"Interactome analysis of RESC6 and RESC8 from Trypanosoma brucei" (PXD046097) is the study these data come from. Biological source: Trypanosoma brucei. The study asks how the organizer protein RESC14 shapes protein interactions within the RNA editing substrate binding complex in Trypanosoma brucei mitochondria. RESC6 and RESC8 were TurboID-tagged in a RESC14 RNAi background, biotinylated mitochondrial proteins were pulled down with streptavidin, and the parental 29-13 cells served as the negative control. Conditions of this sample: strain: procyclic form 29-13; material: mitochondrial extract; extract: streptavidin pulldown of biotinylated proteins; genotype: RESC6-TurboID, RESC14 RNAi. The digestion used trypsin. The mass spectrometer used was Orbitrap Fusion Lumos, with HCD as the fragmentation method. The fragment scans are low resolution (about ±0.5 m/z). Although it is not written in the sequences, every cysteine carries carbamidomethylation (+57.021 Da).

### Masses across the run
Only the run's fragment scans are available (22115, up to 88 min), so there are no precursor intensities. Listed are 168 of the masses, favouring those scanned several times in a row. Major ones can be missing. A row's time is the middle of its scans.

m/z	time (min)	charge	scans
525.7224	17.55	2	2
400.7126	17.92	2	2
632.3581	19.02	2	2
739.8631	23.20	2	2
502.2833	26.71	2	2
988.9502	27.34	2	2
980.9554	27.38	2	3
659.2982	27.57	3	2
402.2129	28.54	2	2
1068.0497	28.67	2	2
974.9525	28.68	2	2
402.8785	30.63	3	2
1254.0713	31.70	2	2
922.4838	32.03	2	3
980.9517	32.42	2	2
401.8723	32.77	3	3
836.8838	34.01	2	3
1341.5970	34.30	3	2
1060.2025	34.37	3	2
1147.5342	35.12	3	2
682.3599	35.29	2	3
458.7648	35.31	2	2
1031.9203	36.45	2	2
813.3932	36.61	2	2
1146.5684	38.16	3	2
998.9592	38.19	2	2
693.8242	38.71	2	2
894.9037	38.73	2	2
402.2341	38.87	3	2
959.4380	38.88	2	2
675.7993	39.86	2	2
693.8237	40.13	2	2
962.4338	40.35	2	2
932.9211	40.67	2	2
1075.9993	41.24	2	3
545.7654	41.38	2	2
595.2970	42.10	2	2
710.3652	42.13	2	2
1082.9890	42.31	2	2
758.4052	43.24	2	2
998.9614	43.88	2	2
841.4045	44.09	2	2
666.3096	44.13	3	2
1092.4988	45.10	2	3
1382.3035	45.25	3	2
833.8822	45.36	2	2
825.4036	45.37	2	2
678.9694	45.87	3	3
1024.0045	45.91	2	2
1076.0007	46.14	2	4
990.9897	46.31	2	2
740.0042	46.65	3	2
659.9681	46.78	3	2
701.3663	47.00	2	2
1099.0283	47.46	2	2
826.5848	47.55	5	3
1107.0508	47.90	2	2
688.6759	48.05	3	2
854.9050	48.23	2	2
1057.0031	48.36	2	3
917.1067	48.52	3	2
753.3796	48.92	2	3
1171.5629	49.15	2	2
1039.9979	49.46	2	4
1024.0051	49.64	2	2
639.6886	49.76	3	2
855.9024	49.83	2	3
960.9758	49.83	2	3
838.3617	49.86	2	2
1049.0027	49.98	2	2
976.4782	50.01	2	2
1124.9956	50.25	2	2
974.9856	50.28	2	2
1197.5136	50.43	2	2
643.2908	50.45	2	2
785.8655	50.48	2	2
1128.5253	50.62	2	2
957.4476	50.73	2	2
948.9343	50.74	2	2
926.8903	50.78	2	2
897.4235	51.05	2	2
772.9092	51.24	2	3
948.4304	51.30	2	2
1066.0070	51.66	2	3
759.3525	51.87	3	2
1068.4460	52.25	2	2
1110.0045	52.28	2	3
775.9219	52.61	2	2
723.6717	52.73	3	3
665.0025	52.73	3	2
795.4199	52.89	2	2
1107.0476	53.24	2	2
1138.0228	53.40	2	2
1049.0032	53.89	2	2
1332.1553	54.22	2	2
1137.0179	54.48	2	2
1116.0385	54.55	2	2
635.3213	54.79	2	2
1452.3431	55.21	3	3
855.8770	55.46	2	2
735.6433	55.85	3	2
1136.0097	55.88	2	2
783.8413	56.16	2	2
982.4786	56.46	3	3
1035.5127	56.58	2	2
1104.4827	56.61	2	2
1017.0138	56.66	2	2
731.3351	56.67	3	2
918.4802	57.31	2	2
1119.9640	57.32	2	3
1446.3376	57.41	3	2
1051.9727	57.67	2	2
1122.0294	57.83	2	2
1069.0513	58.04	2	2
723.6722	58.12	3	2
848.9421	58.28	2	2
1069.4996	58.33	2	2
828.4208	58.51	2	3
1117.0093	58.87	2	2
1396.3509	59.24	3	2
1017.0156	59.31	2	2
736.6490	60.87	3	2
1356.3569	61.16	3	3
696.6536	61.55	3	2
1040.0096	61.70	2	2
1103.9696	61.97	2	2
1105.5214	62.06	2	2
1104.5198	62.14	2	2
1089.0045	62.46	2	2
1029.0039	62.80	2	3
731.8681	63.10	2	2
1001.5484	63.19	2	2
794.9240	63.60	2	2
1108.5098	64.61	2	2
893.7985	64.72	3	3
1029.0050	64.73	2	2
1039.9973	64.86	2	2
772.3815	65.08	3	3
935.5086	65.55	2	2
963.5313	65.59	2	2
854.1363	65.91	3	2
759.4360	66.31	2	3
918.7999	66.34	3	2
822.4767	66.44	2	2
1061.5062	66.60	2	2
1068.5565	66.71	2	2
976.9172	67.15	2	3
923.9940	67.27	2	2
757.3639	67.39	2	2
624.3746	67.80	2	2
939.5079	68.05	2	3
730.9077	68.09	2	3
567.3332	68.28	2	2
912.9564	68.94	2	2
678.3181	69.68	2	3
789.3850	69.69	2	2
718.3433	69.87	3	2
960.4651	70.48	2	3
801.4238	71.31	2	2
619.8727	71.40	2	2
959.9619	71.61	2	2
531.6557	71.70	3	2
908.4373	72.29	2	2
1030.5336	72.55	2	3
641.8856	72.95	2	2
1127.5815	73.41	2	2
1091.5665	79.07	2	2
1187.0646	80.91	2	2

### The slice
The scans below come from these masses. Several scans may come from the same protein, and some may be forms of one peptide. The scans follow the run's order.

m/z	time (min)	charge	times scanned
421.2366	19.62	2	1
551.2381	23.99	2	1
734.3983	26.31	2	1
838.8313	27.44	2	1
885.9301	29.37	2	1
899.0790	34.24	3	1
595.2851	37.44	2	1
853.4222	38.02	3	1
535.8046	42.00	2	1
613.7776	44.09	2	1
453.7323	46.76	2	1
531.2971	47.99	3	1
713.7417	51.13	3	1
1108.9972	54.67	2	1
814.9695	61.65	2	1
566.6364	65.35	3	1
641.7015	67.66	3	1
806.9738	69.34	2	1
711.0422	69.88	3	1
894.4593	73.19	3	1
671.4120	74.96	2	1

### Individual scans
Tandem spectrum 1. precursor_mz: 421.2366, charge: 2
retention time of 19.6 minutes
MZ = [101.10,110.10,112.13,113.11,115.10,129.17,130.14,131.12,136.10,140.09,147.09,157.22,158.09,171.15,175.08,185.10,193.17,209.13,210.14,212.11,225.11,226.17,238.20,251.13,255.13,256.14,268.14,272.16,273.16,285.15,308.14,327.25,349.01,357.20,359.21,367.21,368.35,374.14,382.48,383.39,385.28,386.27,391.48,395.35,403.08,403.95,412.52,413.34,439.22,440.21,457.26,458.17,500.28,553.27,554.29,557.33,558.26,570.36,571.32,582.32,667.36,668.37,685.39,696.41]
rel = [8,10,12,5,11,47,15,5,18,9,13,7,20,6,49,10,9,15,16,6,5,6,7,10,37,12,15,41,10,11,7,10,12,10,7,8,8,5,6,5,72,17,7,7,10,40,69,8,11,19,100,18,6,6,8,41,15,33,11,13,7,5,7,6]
Peak labels:
y1 +R 175.08
y2 +P 272.16
y3 +I 385.28
y4 +D 500.28
y5 +G 557.33
y6 2+ +R 357.20
b2 +QR 285.15
b4 +GD 457.26
b5 +I 570.36
b6 +P 667.36
y1-H2O 157.22
y1-NH3 158.09
y2-NH3 255.13
y3-H2O 367.21
y6-NH3 696.41
b2-NH3 268.14
b4-H2O 439.22
b4-NH3 440.21
b5-NH3 553.27
a1 101.10
precursor-H2O 2+ 412.52
y3 M+1 386.27
b4 M+1 458.17
y5 M+1 558.26
b5 M+1 571.32
Candidate peptides:
#1 QRGDIPR (secure)

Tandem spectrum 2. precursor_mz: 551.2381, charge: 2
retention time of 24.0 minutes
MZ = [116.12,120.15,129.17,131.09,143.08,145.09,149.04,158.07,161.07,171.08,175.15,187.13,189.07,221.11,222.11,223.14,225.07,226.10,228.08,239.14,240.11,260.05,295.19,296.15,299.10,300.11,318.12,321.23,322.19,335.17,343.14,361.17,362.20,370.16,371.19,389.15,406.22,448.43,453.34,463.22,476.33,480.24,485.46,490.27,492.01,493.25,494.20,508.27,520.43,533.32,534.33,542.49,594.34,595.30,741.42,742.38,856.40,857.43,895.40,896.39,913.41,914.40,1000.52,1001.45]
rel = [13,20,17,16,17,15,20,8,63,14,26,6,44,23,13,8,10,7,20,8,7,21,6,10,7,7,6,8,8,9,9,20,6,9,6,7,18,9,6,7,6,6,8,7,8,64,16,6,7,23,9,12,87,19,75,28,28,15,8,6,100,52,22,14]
Peak labels:
y1 +R 175.15
y2 +C 335.17
y3 +A 406.22
y4 +S 493.25
y5 +T 594.34
y6 +F 741.42
y7 +D 856.40
y8 +G 913.41
y9 +S 1000.52
b2 +TS 189.07
b4 +GD 361.17
b5 +F 508.27
y2-NH3 318.12
y3-NH3 389.15
y4-NH3 476.33
y8-H2O 895.40
b2-H2O 171.08
b3-H2O 228.08
b4-H2O 343.14
b5-H2O 490.27
a2 161.07
a5 480.24
precursor-H2O 2+ 542.49
imm. F 120.15
b4 M+1 362.20
y4 M+1 494.20
y5 M+1 595.30
y6 M+1 742.38
y7 M+1 857.43
y8 M+1 914.40
y9 M+1 1001.45
Candidate peptides:
#1 TSGDFTSACR (secure)

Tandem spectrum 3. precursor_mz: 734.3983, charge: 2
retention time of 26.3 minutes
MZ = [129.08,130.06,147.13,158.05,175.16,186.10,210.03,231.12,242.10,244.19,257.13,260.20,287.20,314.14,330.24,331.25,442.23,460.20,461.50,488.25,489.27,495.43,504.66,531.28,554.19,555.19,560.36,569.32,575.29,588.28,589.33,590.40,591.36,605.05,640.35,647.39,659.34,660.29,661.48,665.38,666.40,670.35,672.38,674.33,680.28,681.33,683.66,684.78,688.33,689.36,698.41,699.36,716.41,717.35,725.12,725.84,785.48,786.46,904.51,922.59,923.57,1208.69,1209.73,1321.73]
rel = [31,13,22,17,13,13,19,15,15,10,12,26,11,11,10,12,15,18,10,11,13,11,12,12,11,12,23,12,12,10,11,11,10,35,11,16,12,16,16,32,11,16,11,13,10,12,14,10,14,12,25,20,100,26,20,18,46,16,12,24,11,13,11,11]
Peak labels:
y1 +K 147.13
y3 +AL 331.25
y4 +E 460.20
y5 +D 575.29
y6 +L 688.33
y7 +P 785.48
y8 +H 922.59
y11 +TGK 1208.69
y12 2+ +A 640.35
b13 1321.73
y1-H2O 129.08
y6-H2O 670.35
y8-H2O 904.51
b3-H2O 242.10
b7-H2O 665.38
b3 or y2 260.20
y11 2+ or b12 2+ 605.05
b7-H2O M+1 666.40
y7 M+1 786.46
y8 M+1 923.57
y11 M+1 1209.73
Candidate peptides:
#1 TSATGKHPLDEALK (secure)

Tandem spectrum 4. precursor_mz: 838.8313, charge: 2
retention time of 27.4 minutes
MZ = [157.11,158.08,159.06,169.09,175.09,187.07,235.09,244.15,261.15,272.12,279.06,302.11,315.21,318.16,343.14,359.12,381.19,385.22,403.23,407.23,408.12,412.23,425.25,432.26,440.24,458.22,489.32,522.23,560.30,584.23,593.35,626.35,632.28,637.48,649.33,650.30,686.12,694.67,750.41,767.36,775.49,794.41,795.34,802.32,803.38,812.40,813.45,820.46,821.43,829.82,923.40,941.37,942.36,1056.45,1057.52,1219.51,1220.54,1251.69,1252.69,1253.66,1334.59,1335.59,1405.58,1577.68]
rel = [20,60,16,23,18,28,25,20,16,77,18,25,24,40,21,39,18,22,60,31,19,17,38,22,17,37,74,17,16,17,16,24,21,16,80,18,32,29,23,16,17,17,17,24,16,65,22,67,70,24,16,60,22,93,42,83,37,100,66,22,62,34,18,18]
Peak labels:
y3 +GGK 261.15
y4 +G 318.16
y5 +N 432.26
y6 +G 489.32
y7 +C 649.33
y8 +Y 812.40
y9 +E 941.37
y10 +D 1056.45
y11 +Y 1219.51
y12 +D 1334.59
y13 +A 1405.58
y15 +GD 1577.68
b2 +VG 157.11
b3 +D 272.12
b4 +A 343.14
b5 +D 458.22
y2-NH3 187.07
y7-NH3 632.28
y8-H2O 794.41
y9-H2O 923.40
b5-H2O 440.24
a4 315.21
a6 593.35
a3 or y3-NH3 244.15
precursor-H2O 2+ 829.82
y7 M+1 650.30
y8 M+1 813.45
y9 M+1 942.36
y10 M+1 1057.52
y11 M+1 1220.54
y12 M+1 1335.59
Candidate peptides:
#1 VGDADYDEYCGNGGGK (secure)

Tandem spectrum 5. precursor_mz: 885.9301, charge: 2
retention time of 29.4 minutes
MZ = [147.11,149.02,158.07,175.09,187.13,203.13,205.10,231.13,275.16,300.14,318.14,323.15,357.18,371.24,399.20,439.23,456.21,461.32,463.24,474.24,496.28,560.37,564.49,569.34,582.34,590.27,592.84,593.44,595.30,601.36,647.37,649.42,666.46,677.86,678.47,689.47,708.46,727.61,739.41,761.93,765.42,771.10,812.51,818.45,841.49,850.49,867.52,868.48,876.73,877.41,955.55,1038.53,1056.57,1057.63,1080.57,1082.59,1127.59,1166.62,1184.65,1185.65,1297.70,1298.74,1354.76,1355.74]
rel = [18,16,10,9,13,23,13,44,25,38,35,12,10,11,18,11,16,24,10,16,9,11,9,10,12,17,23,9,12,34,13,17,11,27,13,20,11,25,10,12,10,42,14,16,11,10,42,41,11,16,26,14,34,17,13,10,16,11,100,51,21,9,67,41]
Peak labels:
y1 +K 147.11
y3 +GA 275.16
y5 +GE 461.32
y6 +E 590.27
y7 +V 689.47
y8 +E 818.45
y9 +H 955.55
y10 +T 1056.57
y11 +A 1127.59
y11 2+ 564.49
y12 +G 1184.65
y12 2+ 592.84
y13 +I 1297.70
y13 2+ 649.42
y14 +G 1354.76
y14 2+ 677.86
y15 2+ +V 727.61
y16 2+ +S 771.10
b2 +TE 231.13
b3 +S 318.14
b5 +VG 474.24
b11 1082.59
y10-H2O 1038.53
y12-H2O 1166.62
b3-H2O 300.14
b4-H2O 399.20
b5-H2O 456.21
b6-H2O 569.34
a2 203.13
y10 M+1 1057.63
y12 M+1 1185.65
y13 M+1 1298.74
y14 M+1 1355.74
Candidate peptides:
#1 TESVGIGATHEVEGEGAK (secure)

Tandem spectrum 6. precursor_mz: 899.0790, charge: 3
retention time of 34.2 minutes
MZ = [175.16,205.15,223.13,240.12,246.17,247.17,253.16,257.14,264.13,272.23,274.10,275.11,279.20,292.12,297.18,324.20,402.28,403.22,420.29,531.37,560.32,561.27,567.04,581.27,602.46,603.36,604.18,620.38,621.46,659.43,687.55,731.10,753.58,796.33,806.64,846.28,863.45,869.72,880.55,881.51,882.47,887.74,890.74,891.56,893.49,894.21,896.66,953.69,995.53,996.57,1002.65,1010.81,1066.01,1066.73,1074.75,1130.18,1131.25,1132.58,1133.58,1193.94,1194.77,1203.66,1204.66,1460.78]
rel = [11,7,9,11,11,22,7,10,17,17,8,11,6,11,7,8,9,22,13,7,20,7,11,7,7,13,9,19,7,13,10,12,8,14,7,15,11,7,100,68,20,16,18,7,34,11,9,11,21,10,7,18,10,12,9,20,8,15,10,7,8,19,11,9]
Peak labels:
y1 +R 175.16
y3 2+ +AY 205.15
y5 +PN 620.38
y7 +PY 880.55
y8 +D 995.53
y9 +H 1132.58
y9 2+ 567.04
y10 +A 1203.66
y12 2+ +GI 687.55
y13 +S 1460.78
y13 2+ 731.10
y15 2+ +TE 846.28
y16 2+ +T 896.66
y17 2+ +N 953.69
y18 2+ +N 1010.81
y19 2+ +Q 1074.75
b2 +QY 292.12
b3 +Q 420.29
y5-NH3 603.36
y7-NH3 863.45
b2-H2O 274.10
b3-H2O 402.28
b3-NH3 403.22
b4-NH3 531.37
a2 264.13
precursor-H2O 3+ 893.49
y5 M+1 621.46
y7 M+1 881.51
y8 M+1 996.57
y9 M+1 1133.58
y10 M+1 1204.66
Candidate peptides:
#1 QYQQQNNTTESGIAHDPYPNAYR (secure)

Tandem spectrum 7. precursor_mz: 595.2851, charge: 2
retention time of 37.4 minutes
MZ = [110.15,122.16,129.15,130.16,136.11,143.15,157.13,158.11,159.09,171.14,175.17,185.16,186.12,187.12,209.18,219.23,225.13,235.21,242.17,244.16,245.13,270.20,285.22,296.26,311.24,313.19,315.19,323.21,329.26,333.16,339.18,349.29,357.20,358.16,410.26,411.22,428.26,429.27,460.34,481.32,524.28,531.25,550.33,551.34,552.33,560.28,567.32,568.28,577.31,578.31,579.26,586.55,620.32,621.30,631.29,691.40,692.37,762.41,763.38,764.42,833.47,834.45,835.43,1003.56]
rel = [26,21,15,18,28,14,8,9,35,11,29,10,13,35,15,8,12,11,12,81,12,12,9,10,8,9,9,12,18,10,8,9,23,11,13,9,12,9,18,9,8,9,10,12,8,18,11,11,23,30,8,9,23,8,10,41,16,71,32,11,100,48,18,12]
Peak labels:
y1 +R 175.17
y4 +GLD 460.34
y5 +C 620.32
y6 +A 691.40
y7 +A 762.41
y8 +A 833.47
y10 +GL 1003.56
b2 +DA 187.12
b3 +G 244.16
b4 +L 357.20
b5 +A 428.26
y1-H2O 157.13
y1-NH3 158.11
b4-H2O 339.18
b5-H2O 410.26
b6-H2O 481.32
a2 159.09
a4 329.26
precursor-H2O 2+ 586.55
y5 M+1 621.30
y6 M+1 692.37
y7 M+1 763.38
y8 M+1 834.45
Candidate peptides:
#1 DAGLAAACGLDR (secure)

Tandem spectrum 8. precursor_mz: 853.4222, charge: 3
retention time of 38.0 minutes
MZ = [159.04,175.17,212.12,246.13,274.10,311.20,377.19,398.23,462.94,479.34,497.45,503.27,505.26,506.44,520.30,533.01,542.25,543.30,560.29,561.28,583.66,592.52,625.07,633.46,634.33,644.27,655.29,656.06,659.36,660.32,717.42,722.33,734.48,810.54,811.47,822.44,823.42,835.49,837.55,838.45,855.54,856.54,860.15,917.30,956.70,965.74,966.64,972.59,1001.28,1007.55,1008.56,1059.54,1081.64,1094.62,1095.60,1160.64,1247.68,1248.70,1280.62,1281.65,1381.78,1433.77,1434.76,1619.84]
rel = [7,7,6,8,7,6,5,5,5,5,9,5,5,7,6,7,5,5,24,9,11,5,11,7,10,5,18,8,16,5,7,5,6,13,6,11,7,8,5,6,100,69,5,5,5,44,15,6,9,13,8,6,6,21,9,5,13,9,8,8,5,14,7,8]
Peak labels: -
Candidate peptides: no peptide assigned

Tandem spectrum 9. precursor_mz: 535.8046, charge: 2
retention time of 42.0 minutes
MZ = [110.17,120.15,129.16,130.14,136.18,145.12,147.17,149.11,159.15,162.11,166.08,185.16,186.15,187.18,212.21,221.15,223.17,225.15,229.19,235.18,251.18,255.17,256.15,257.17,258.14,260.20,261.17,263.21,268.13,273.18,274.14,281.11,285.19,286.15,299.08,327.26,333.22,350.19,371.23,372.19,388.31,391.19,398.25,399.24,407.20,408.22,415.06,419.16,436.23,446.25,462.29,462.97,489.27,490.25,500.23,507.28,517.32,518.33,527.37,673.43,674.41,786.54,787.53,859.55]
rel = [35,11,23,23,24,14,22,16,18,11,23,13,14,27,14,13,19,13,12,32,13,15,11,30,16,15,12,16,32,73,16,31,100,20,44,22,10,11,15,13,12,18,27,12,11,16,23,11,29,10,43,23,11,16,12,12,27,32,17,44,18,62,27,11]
Peak labels:
y1 +K 147.17
y2 +L 260.20
y3 +Q 388.31
y4 +E 517.32
y6 +GV 673.43
y7 +L 786.54
y8 2+ +H 462.29
b2 +FH 285.19
b3 +L 398.25
y1-H2O 129.16
y3-NH3 371.23
a2 257.17
imm. H 110.17
y6 M+1 674.41
y7 M+1 787.53
Candidate peptides:
#1 FHLGVEQLK (secure)

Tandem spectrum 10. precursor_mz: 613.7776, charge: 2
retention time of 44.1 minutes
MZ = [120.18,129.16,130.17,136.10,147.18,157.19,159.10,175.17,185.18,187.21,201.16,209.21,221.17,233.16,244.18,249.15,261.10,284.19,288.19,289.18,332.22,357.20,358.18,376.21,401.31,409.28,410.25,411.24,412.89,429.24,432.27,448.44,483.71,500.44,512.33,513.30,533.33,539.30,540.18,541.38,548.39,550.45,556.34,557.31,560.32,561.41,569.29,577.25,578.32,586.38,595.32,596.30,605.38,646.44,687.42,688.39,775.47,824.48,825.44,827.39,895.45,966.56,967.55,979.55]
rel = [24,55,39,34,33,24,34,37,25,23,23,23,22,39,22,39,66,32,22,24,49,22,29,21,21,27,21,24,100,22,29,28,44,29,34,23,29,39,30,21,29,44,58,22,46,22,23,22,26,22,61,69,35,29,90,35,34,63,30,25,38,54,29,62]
Peak labels:
y1 +R 175.17
y3 +FS 409.28
y4 +F 556.34
y5 +M 687.42
y6 +H 824.48
y6 2+ 412.89
y7 +A 895.45
y7 2+ 448.44
y8 +A 966.56
y9 2+ +E 548.39
b2 +ME 261.10
b3 +A 332.22
y1-H2O 157.19
y2-H2O 244.18
a2 233.16
imm. F 120.18
y4 M+1 557.31
y5 M+1 688.39
y6 M+1 825.44
y8 M+1 967.55
Candidate peptides:
#1 MEAAHMFFSR (secure)

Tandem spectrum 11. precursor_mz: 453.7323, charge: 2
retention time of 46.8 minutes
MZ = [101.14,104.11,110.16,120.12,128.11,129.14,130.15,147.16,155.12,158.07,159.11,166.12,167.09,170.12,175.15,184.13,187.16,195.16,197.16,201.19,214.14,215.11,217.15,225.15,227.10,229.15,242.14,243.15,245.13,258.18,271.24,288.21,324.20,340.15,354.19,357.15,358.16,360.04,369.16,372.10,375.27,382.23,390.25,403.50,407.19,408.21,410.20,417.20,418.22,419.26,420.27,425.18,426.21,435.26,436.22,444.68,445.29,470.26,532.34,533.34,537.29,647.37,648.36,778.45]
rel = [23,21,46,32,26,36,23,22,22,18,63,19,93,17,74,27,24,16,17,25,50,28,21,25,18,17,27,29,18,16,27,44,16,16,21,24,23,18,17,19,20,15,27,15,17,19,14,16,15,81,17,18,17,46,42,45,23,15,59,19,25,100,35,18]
Peak labels:
y1 +R 175.15
y2 +L 288.21
y3 +M 419.26
y4 +L 532.34
y5 +D 647.37
y5 2+ 324.20
y6 +M 778.45
b3 +QMD 375.27
y1-NH3 158.07
y2-NH3 271.24
b2-H2O 242.14
b2-NH3 243.15
b3-H2O 357.15
b4-H2O 470.26
a1 101.14
precursor-H2O 2+ 444.68
imm. M 104.11
y3 M+1 420.27
y4 M+1 533.34
y5 M+1 648.36
Candidate peptides:
#1 QMDLMLR (secure)

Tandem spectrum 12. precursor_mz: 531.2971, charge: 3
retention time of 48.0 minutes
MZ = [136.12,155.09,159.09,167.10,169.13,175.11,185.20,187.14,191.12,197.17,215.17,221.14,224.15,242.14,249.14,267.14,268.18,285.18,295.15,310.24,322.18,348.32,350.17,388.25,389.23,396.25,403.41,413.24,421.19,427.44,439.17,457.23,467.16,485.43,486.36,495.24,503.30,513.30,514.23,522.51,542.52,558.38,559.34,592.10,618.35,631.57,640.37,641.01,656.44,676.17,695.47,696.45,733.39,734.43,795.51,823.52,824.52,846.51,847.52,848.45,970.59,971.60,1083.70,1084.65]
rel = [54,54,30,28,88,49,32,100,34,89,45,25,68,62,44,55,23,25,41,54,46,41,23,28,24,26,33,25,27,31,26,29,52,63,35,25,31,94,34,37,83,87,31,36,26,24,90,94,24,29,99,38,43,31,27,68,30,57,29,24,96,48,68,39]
Peak labels:
y1 +R 175.11
y3 +VN 388.25
y5 +GL 558.38
y6 +H 695.47
y7 +Q 823.52
y8 +F 970.59
y9 +L 1083.70
y9 2+ 542.52
y10 2+ +V 592.10
y11 2+ +P 640.37
y12 2+ +A 676.17
b2 +GP 155.09
b3 +S 242.14
b3-H2O 224.15
b4-H2O 295.15
a4 285.18
y5 M+1 559.34
y6 M+1 696.45
y7 M+1 824.52
y8 M+1 971.60
y9 M+1 1084.65
Candidate peptides:
#1 GPSAPVLFQHGLVNR (secure)

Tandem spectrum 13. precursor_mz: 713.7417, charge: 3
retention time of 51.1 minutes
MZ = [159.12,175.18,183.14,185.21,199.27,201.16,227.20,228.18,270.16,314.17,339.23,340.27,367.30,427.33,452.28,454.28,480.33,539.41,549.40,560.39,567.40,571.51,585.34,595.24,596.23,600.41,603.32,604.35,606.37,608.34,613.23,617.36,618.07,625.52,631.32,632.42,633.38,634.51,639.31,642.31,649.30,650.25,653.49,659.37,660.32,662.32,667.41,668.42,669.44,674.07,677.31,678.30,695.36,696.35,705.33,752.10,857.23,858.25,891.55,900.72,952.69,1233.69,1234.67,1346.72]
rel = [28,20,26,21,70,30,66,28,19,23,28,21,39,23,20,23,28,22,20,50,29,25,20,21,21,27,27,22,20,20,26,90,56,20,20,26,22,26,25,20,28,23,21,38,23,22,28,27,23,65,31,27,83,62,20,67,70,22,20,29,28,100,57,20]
Peak labels:
y1 +R 175.18
y6 617.36
y8 +HH 891.55
y12 1233.69
y13 +L 1346.72
y13 2+ 674.07
y15 2+ +GV 752.10
y17 2+ +PL 857.23
y18 2+ +S 900.72
b2 +LL 227.20
b4 +LS 427.33
b18 3+ 603.32
y6-NH3 600.41
a2 199.27
y12 M+1 1234.67
Candidate peptides:
#1 LLLSPLGVLPSSAHHQVGSAR (probable)

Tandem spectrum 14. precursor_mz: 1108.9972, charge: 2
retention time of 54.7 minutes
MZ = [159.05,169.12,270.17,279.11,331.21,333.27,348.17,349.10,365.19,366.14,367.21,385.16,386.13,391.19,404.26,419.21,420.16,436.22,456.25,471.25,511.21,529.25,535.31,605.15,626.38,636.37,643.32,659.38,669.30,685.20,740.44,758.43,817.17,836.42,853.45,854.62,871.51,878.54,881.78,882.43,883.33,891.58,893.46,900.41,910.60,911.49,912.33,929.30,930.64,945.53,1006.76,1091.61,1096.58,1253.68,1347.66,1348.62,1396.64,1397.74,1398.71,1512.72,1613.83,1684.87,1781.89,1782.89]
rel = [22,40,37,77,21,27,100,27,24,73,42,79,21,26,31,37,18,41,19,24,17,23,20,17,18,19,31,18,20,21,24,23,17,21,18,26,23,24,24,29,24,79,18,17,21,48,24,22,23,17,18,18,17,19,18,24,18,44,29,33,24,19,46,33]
Peak labels: -
Candidate peptides: no reliable match

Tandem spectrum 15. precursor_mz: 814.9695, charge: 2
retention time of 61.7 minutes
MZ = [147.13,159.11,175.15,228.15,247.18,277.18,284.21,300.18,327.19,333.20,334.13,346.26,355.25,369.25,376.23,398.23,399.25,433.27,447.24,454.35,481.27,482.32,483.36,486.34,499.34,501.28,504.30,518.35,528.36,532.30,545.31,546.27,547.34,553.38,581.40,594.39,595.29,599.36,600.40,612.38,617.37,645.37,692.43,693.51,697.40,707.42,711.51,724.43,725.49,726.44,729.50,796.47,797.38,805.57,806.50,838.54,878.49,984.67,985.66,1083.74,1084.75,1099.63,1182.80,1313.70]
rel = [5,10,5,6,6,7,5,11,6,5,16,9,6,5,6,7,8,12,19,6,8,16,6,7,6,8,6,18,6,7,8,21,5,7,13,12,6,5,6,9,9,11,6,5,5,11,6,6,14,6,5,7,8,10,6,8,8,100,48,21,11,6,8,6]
Peak labels:
y1 +K 147.13
y4 +ILL 486.34
y7 +AAT 729.50
y10 +PSA 984.67
y11 +V 1083.74
y12 +V 1182.80
b3 +LGE 300.18
b4 +M[Oxidation] 447.24
b5 +V 546.27
b6 +V 645.37
y3-H2O 355.25
y7-H2O 711.51
b5-H2O 528.36
b7-H2O 724.43
a5 518.35
a6 617.37
b5 M+1 547.34
y10 M+1 985.66
y11 M+1 1084.75
Candidate peptides:
#1 LGEM[Oxidation]VVPSAAATILLK (probable)

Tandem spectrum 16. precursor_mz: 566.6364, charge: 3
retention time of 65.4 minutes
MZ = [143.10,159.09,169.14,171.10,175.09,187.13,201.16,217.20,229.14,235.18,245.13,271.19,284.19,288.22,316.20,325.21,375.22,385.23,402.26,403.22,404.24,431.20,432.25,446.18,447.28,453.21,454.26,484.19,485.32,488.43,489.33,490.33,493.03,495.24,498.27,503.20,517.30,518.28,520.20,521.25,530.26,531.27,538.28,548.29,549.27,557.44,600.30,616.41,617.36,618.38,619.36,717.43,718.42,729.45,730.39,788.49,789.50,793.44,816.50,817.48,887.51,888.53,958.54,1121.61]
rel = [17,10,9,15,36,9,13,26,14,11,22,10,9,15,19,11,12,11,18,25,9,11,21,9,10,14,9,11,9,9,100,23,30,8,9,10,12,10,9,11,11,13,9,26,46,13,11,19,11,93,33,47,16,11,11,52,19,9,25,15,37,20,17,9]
Peak labels:
y1 +R 175.09
y2 +I 288.22
y3 +S 375.22
y4 +G 432.25
y5 +G 489.33
y5 2+ 245.13
y6 +E 618.38
y7 +V 717.43
y8 +A 788.49
y9 +V 887.51
y10 +A 958.54
y11 +Y 1121.61
y2-NH3 271.19
y6-H2O 600.30
b5-H2O 446.18
b8-H2O 793.44
y5 M+1 490.33
y6 M+1 619.36
y7 M+1 718.42
y8 M+1 789.50
y9 M+1 888.53
Candidate peptides:
#1 GAFSTLYAVAVEGGSIR (secure)

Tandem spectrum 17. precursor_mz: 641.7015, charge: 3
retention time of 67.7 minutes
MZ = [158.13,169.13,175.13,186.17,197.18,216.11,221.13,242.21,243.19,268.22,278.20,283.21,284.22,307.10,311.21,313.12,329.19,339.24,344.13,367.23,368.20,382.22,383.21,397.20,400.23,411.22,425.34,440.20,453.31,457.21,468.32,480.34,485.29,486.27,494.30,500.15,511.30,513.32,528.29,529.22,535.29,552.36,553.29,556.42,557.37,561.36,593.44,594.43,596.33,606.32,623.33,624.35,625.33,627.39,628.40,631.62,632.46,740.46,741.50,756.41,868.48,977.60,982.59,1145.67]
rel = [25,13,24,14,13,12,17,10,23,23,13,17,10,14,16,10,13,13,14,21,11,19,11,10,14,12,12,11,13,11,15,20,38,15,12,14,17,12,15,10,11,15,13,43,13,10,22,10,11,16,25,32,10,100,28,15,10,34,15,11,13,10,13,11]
Peak labels:
y1 +R 175.13
y4 +PNV 485.29
y4 2+ 243.19
y5 +A 556.42
y6 +A 627.39
y7 +L 740.46
y8 +Q 868.48
y9 +N 982.59
y10 +Y 1145.67
b2 +NA 186.17
b3 +P 283.21
b4 +V 382.22
b5 +A 453.31
b6 +V 552.36
b10 2+ 528.29
y4-NH3 468.32
b2-NH3 169.13
b6-NH3 535.29
a2 or y1-NH3 158.13
y4 M+1 486.27
y5 M+1 557.37
y6 M+1 628.40
y7 M+1 741.50
Candidate peptides:
#1 NAPVAVLLYNQLAAPNVR (secure)

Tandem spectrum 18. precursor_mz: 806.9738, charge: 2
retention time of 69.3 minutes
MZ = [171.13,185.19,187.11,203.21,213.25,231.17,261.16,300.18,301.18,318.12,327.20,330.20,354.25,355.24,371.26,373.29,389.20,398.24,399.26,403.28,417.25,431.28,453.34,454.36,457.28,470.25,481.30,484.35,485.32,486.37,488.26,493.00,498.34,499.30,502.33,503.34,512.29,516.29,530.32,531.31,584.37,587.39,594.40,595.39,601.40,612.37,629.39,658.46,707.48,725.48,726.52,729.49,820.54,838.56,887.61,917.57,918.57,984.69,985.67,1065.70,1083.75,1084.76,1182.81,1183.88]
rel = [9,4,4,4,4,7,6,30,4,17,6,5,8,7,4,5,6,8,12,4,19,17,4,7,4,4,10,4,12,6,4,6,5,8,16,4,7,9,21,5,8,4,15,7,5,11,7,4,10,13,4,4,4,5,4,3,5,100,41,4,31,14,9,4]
Compared with scan 15, this peptide measures about 15.99 Da lighter. The peaks in common include scan 15's b3, y7, y10, y11 and y12. Shifted by that mass: that scan's b4 to 431.28, b5 to 530.32, b6 to 629.39.
Peak labels:
y3 +LLK 373.29
y5 +TI 587.39
y6 +A 658.46
y7 +A 729.49
y9 +SA 887.61
y10 +P 984.69
y10 2+ 493.00
y11 +V 1083.75
y12 +V 1182.81
b2 +LG 171.13
b3 +E 300.18
b4 +M 431.28
b5 +V 530.32
b6 +V 629.39
y11-H2O 1065.70
b5-H2O 512.29
b6-NH3 612.37
a4 403.28
a5 502.33
a6 601.40
b5 M+1 531.31
y10 M+1 985.67
y11 M+1 1084.76
y12 M+1 1183.88
Candidate peptides:
#1 LGEMVVPSAAATILLK (secure)

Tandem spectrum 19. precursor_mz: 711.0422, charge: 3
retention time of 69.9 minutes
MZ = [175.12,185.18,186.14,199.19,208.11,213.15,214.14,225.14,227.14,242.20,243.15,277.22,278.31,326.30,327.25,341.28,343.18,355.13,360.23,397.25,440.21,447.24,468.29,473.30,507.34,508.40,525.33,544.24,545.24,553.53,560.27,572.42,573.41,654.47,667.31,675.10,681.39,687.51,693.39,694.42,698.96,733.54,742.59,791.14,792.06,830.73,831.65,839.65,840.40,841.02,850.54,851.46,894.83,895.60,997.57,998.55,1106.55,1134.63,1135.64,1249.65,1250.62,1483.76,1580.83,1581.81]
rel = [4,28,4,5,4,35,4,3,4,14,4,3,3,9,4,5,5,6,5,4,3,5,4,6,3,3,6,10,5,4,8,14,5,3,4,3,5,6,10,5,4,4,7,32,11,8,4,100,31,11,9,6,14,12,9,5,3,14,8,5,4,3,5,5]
Peak labels:
y1 +R 175.12
y3 +QG 360.23
y4 +L 473.30
y5 +V 572.42
y6 +D 687.51
y7 +Y 850.54
y10 +DHF 1249.65
y11 2+ +F 698.96
y12 +S 1483.76
y12 2+ 742.59
y13 +P 1580.83
y13 2+ 791.14
y14 2+ +P 839.65
b2 +VL 213.15
b3 +L 326.30
y3-NH3 343.18
y12-H2O 2+ 733.54
a2 185.18
y15-H2O 2+ or y15-NH3 2+ 894.83
y8 or b9 997.57
y9 or b10 1134.63
y5 M+1 573.41
y7 M+1 851.46
y10 M+1 1250.62
y13 M+1 1581.81
Candidate peptides:
#1 VLLQPPSFDHFYDVLQGR (secure)

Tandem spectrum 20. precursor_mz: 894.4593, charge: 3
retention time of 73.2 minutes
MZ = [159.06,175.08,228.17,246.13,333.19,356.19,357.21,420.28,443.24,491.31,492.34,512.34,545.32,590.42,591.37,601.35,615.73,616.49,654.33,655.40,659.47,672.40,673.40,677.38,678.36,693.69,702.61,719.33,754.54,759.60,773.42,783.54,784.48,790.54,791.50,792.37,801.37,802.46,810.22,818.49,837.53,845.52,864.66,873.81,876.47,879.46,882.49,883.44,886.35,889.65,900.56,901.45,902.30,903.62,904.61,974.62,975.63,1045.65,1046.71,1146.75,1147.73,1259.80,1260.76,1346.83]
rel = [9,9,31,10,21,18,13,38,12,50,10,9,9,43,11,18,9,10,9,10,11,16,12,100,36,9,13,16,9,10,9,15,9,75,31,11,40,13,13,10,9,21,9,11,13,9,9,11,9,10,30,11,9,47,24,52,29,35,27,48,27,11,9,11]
Peak labels:
y1 +R 175.08
y2 +A 246.13
y3 +S 333.19
y4 +S 420.28
y5 +A 491.31
y6 +V 590.42
y7 +S 677.38
y8 +L 790.54
y9 +L 903.62
y10 +A 974.62
y11 +A 1045.65
y12 +T 1146.75
y13 +L 1259.80
y14 +S 1346.83
b2 +VQ 228.17
b3 +Q 356.19
b4 +S 443.24
b6 +SA 601.35
b7 +A 672.40
b8 +E 801.37
b9 +V 900.56
b5-H2O 512.34
b7-H2O 654.33
b7-NH3 655.40
b9-NH3 883.44
b15-H2O 2+ 759.60
b17-H2O 2+ 845.52
b13-H2O 2+ or y7-H2O 659.47
y8-NH3 or a8 773.42
b9-H2O or y18-H2O 2+ 882.49
y5 M+1 492.34
y6 M+1 591.37
y7 M+1 678.36
y8 M+1 791.50
b8 M+1 802.46
b9 M+1 901.45
y9 M+1 904.61
y10 M+1 975.63
y12 M+1 1147.73
y13 M+1 1260.76
Candidate peptides:
#1 VQQSSAAEVCTSSSLTAALLSVASSAR (probable)

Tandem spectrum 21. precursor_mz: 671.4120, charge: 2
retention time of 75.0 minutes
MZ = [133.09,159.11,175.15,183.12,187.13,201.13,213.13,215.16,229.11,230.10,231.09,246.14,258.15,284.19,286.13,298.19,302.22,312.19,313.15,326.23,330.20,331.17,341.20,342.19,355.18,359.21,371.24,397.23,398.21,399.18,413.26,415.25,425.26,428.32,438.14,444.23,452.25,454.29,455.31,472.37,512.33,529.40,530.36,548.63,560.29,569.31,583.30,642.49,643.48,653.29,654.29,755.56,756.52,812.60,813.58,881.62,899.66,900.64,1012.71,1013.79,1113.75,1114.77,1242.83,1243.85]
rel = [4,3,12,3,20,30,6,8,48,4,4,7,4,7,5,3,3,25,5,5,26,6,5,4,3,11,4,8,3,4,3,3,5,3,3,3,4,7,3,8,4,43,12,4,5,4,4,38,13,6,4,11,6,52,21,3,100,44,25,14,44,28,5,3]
Peak labels:
y1 +R 175.15
y2 +A 246.14
y3 +I 359.21
y4 +I 472.37
y5 +G 529.40
y6 +I 642.49
y7 +L 755.56
y8 +G 812.60
y9 +S 899.66
y10 +L 1012.71
y11 +T 1113.75
y12 +E 1242.83
b2 +VE 229.11
b3 +T 330.20
b5 +LS 530.36
y3-H2O 341.20
y4-H2O 454.29
y9-H2O 881.62
b3-H2O 312.19
b4-H2O 425.26
b6-H2O 569.31
a2 201.13
a3 302.22
a4 415.25
y6 M+1 643.48
y7 M+1 756.52
y9 M+1 900.64
y10 M+1 1013.79
y11 M+1 1114.77
y12 M+1 1243.85
Candidate peptides:
#1 VETLSGLIGIIAR (secure)

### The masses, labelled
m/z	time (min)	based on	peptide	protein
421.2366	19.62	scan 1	QRGDIPR	Ubiquitin-like domain-containing protein (Q38G04)
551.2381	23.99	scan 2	TSGDFTSACR	25N14.160
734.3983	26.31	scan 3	TSATGKHPLDEALK	RNA pseudouridylate synthase protein, putative (Q38EM9)
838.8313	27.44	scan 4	VGDADYDEYCGNGGGK	RNA pseudouridylate synthase protein, putative (Q38EM9)
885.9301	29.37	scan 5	TESVGIGATHEVEGEGAK	25N14.160
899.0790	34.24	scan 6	QYQQQNNTTESGIAHDPYPNAYR	Ubiquitin-like domain-containing protein (Q38G04)
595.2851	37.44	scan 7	DAGLAAACGLDR	RNA pseudouridylate synthase protein, putative (Q38EM9)
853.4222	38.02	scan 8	not assigned	-
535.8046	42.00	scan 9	FHLGVEQLK	25N14.160
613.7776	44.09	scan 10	MEAAHMFFSR	25N14.160
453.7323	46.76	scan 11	QMDLMLR	25N14.160
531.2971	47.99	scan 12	GPSAPVLFQHGLVNR	RNA pseudouridylate synthase protein, putative (Q38EM9)
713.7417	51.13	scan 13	LLLSPLGVLPSSAHHQVGSAR	RNA pseudouridylate synthase protein, putative (Q38EM9)
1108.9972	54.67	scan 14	not assigned	-
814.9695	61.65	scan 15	LGEM[Oxidation]VVPSAAATILLK	25N14.160
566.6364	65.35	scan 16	GAFSTLYAVAVEGGSIR	25N14.160
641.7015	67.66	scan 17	NAPVAVLLYNQLAAPNVR	25N14.160
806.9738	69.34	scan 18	LGEMVVPSAAATILLK	25N14.160
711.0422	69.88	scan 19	VLLQPPSFDHFYDVLQGR	RNA pseudouridylate synthase protein, putative (Q38EM9)
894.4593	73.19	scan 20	VQQSSAAEVCTSSSLTAALLSVASSAR	25N14.160
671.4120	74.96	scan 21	VETLSGLIGIIAR	RNA pseudouridylate synthase protein, putative (Q38EM9)

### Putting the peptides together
- Scans 1 and 6: 2 peptides of Ubiquitin-like domain-containing protein (Tb09.160.0370, Q38G04). These scans cover residues 294-316 and 373-379 of its 379 residues.
- Scans 2, 5, 9, 10, 11, 15, 16, 17, 18 and 20: 9 peptides of Uncharacterized protein (25N14.160, Q586K1). These scans cover residues 197-212, 379-388, 523-577, 771-779, 833-849 and 985-1009 of its 1039 residues.
- Scans 3, 4, 7, 12, 13, 19 and 21: 7 peptides of RNA pseudouridylate synthase protein, putative (Tb09.160.5220, Q38EM9). These scans cover residues 67-80, 188-208, 355-366, 703-720, 795-807, 1031-1045 and 1235-1250 of its 1279 residues.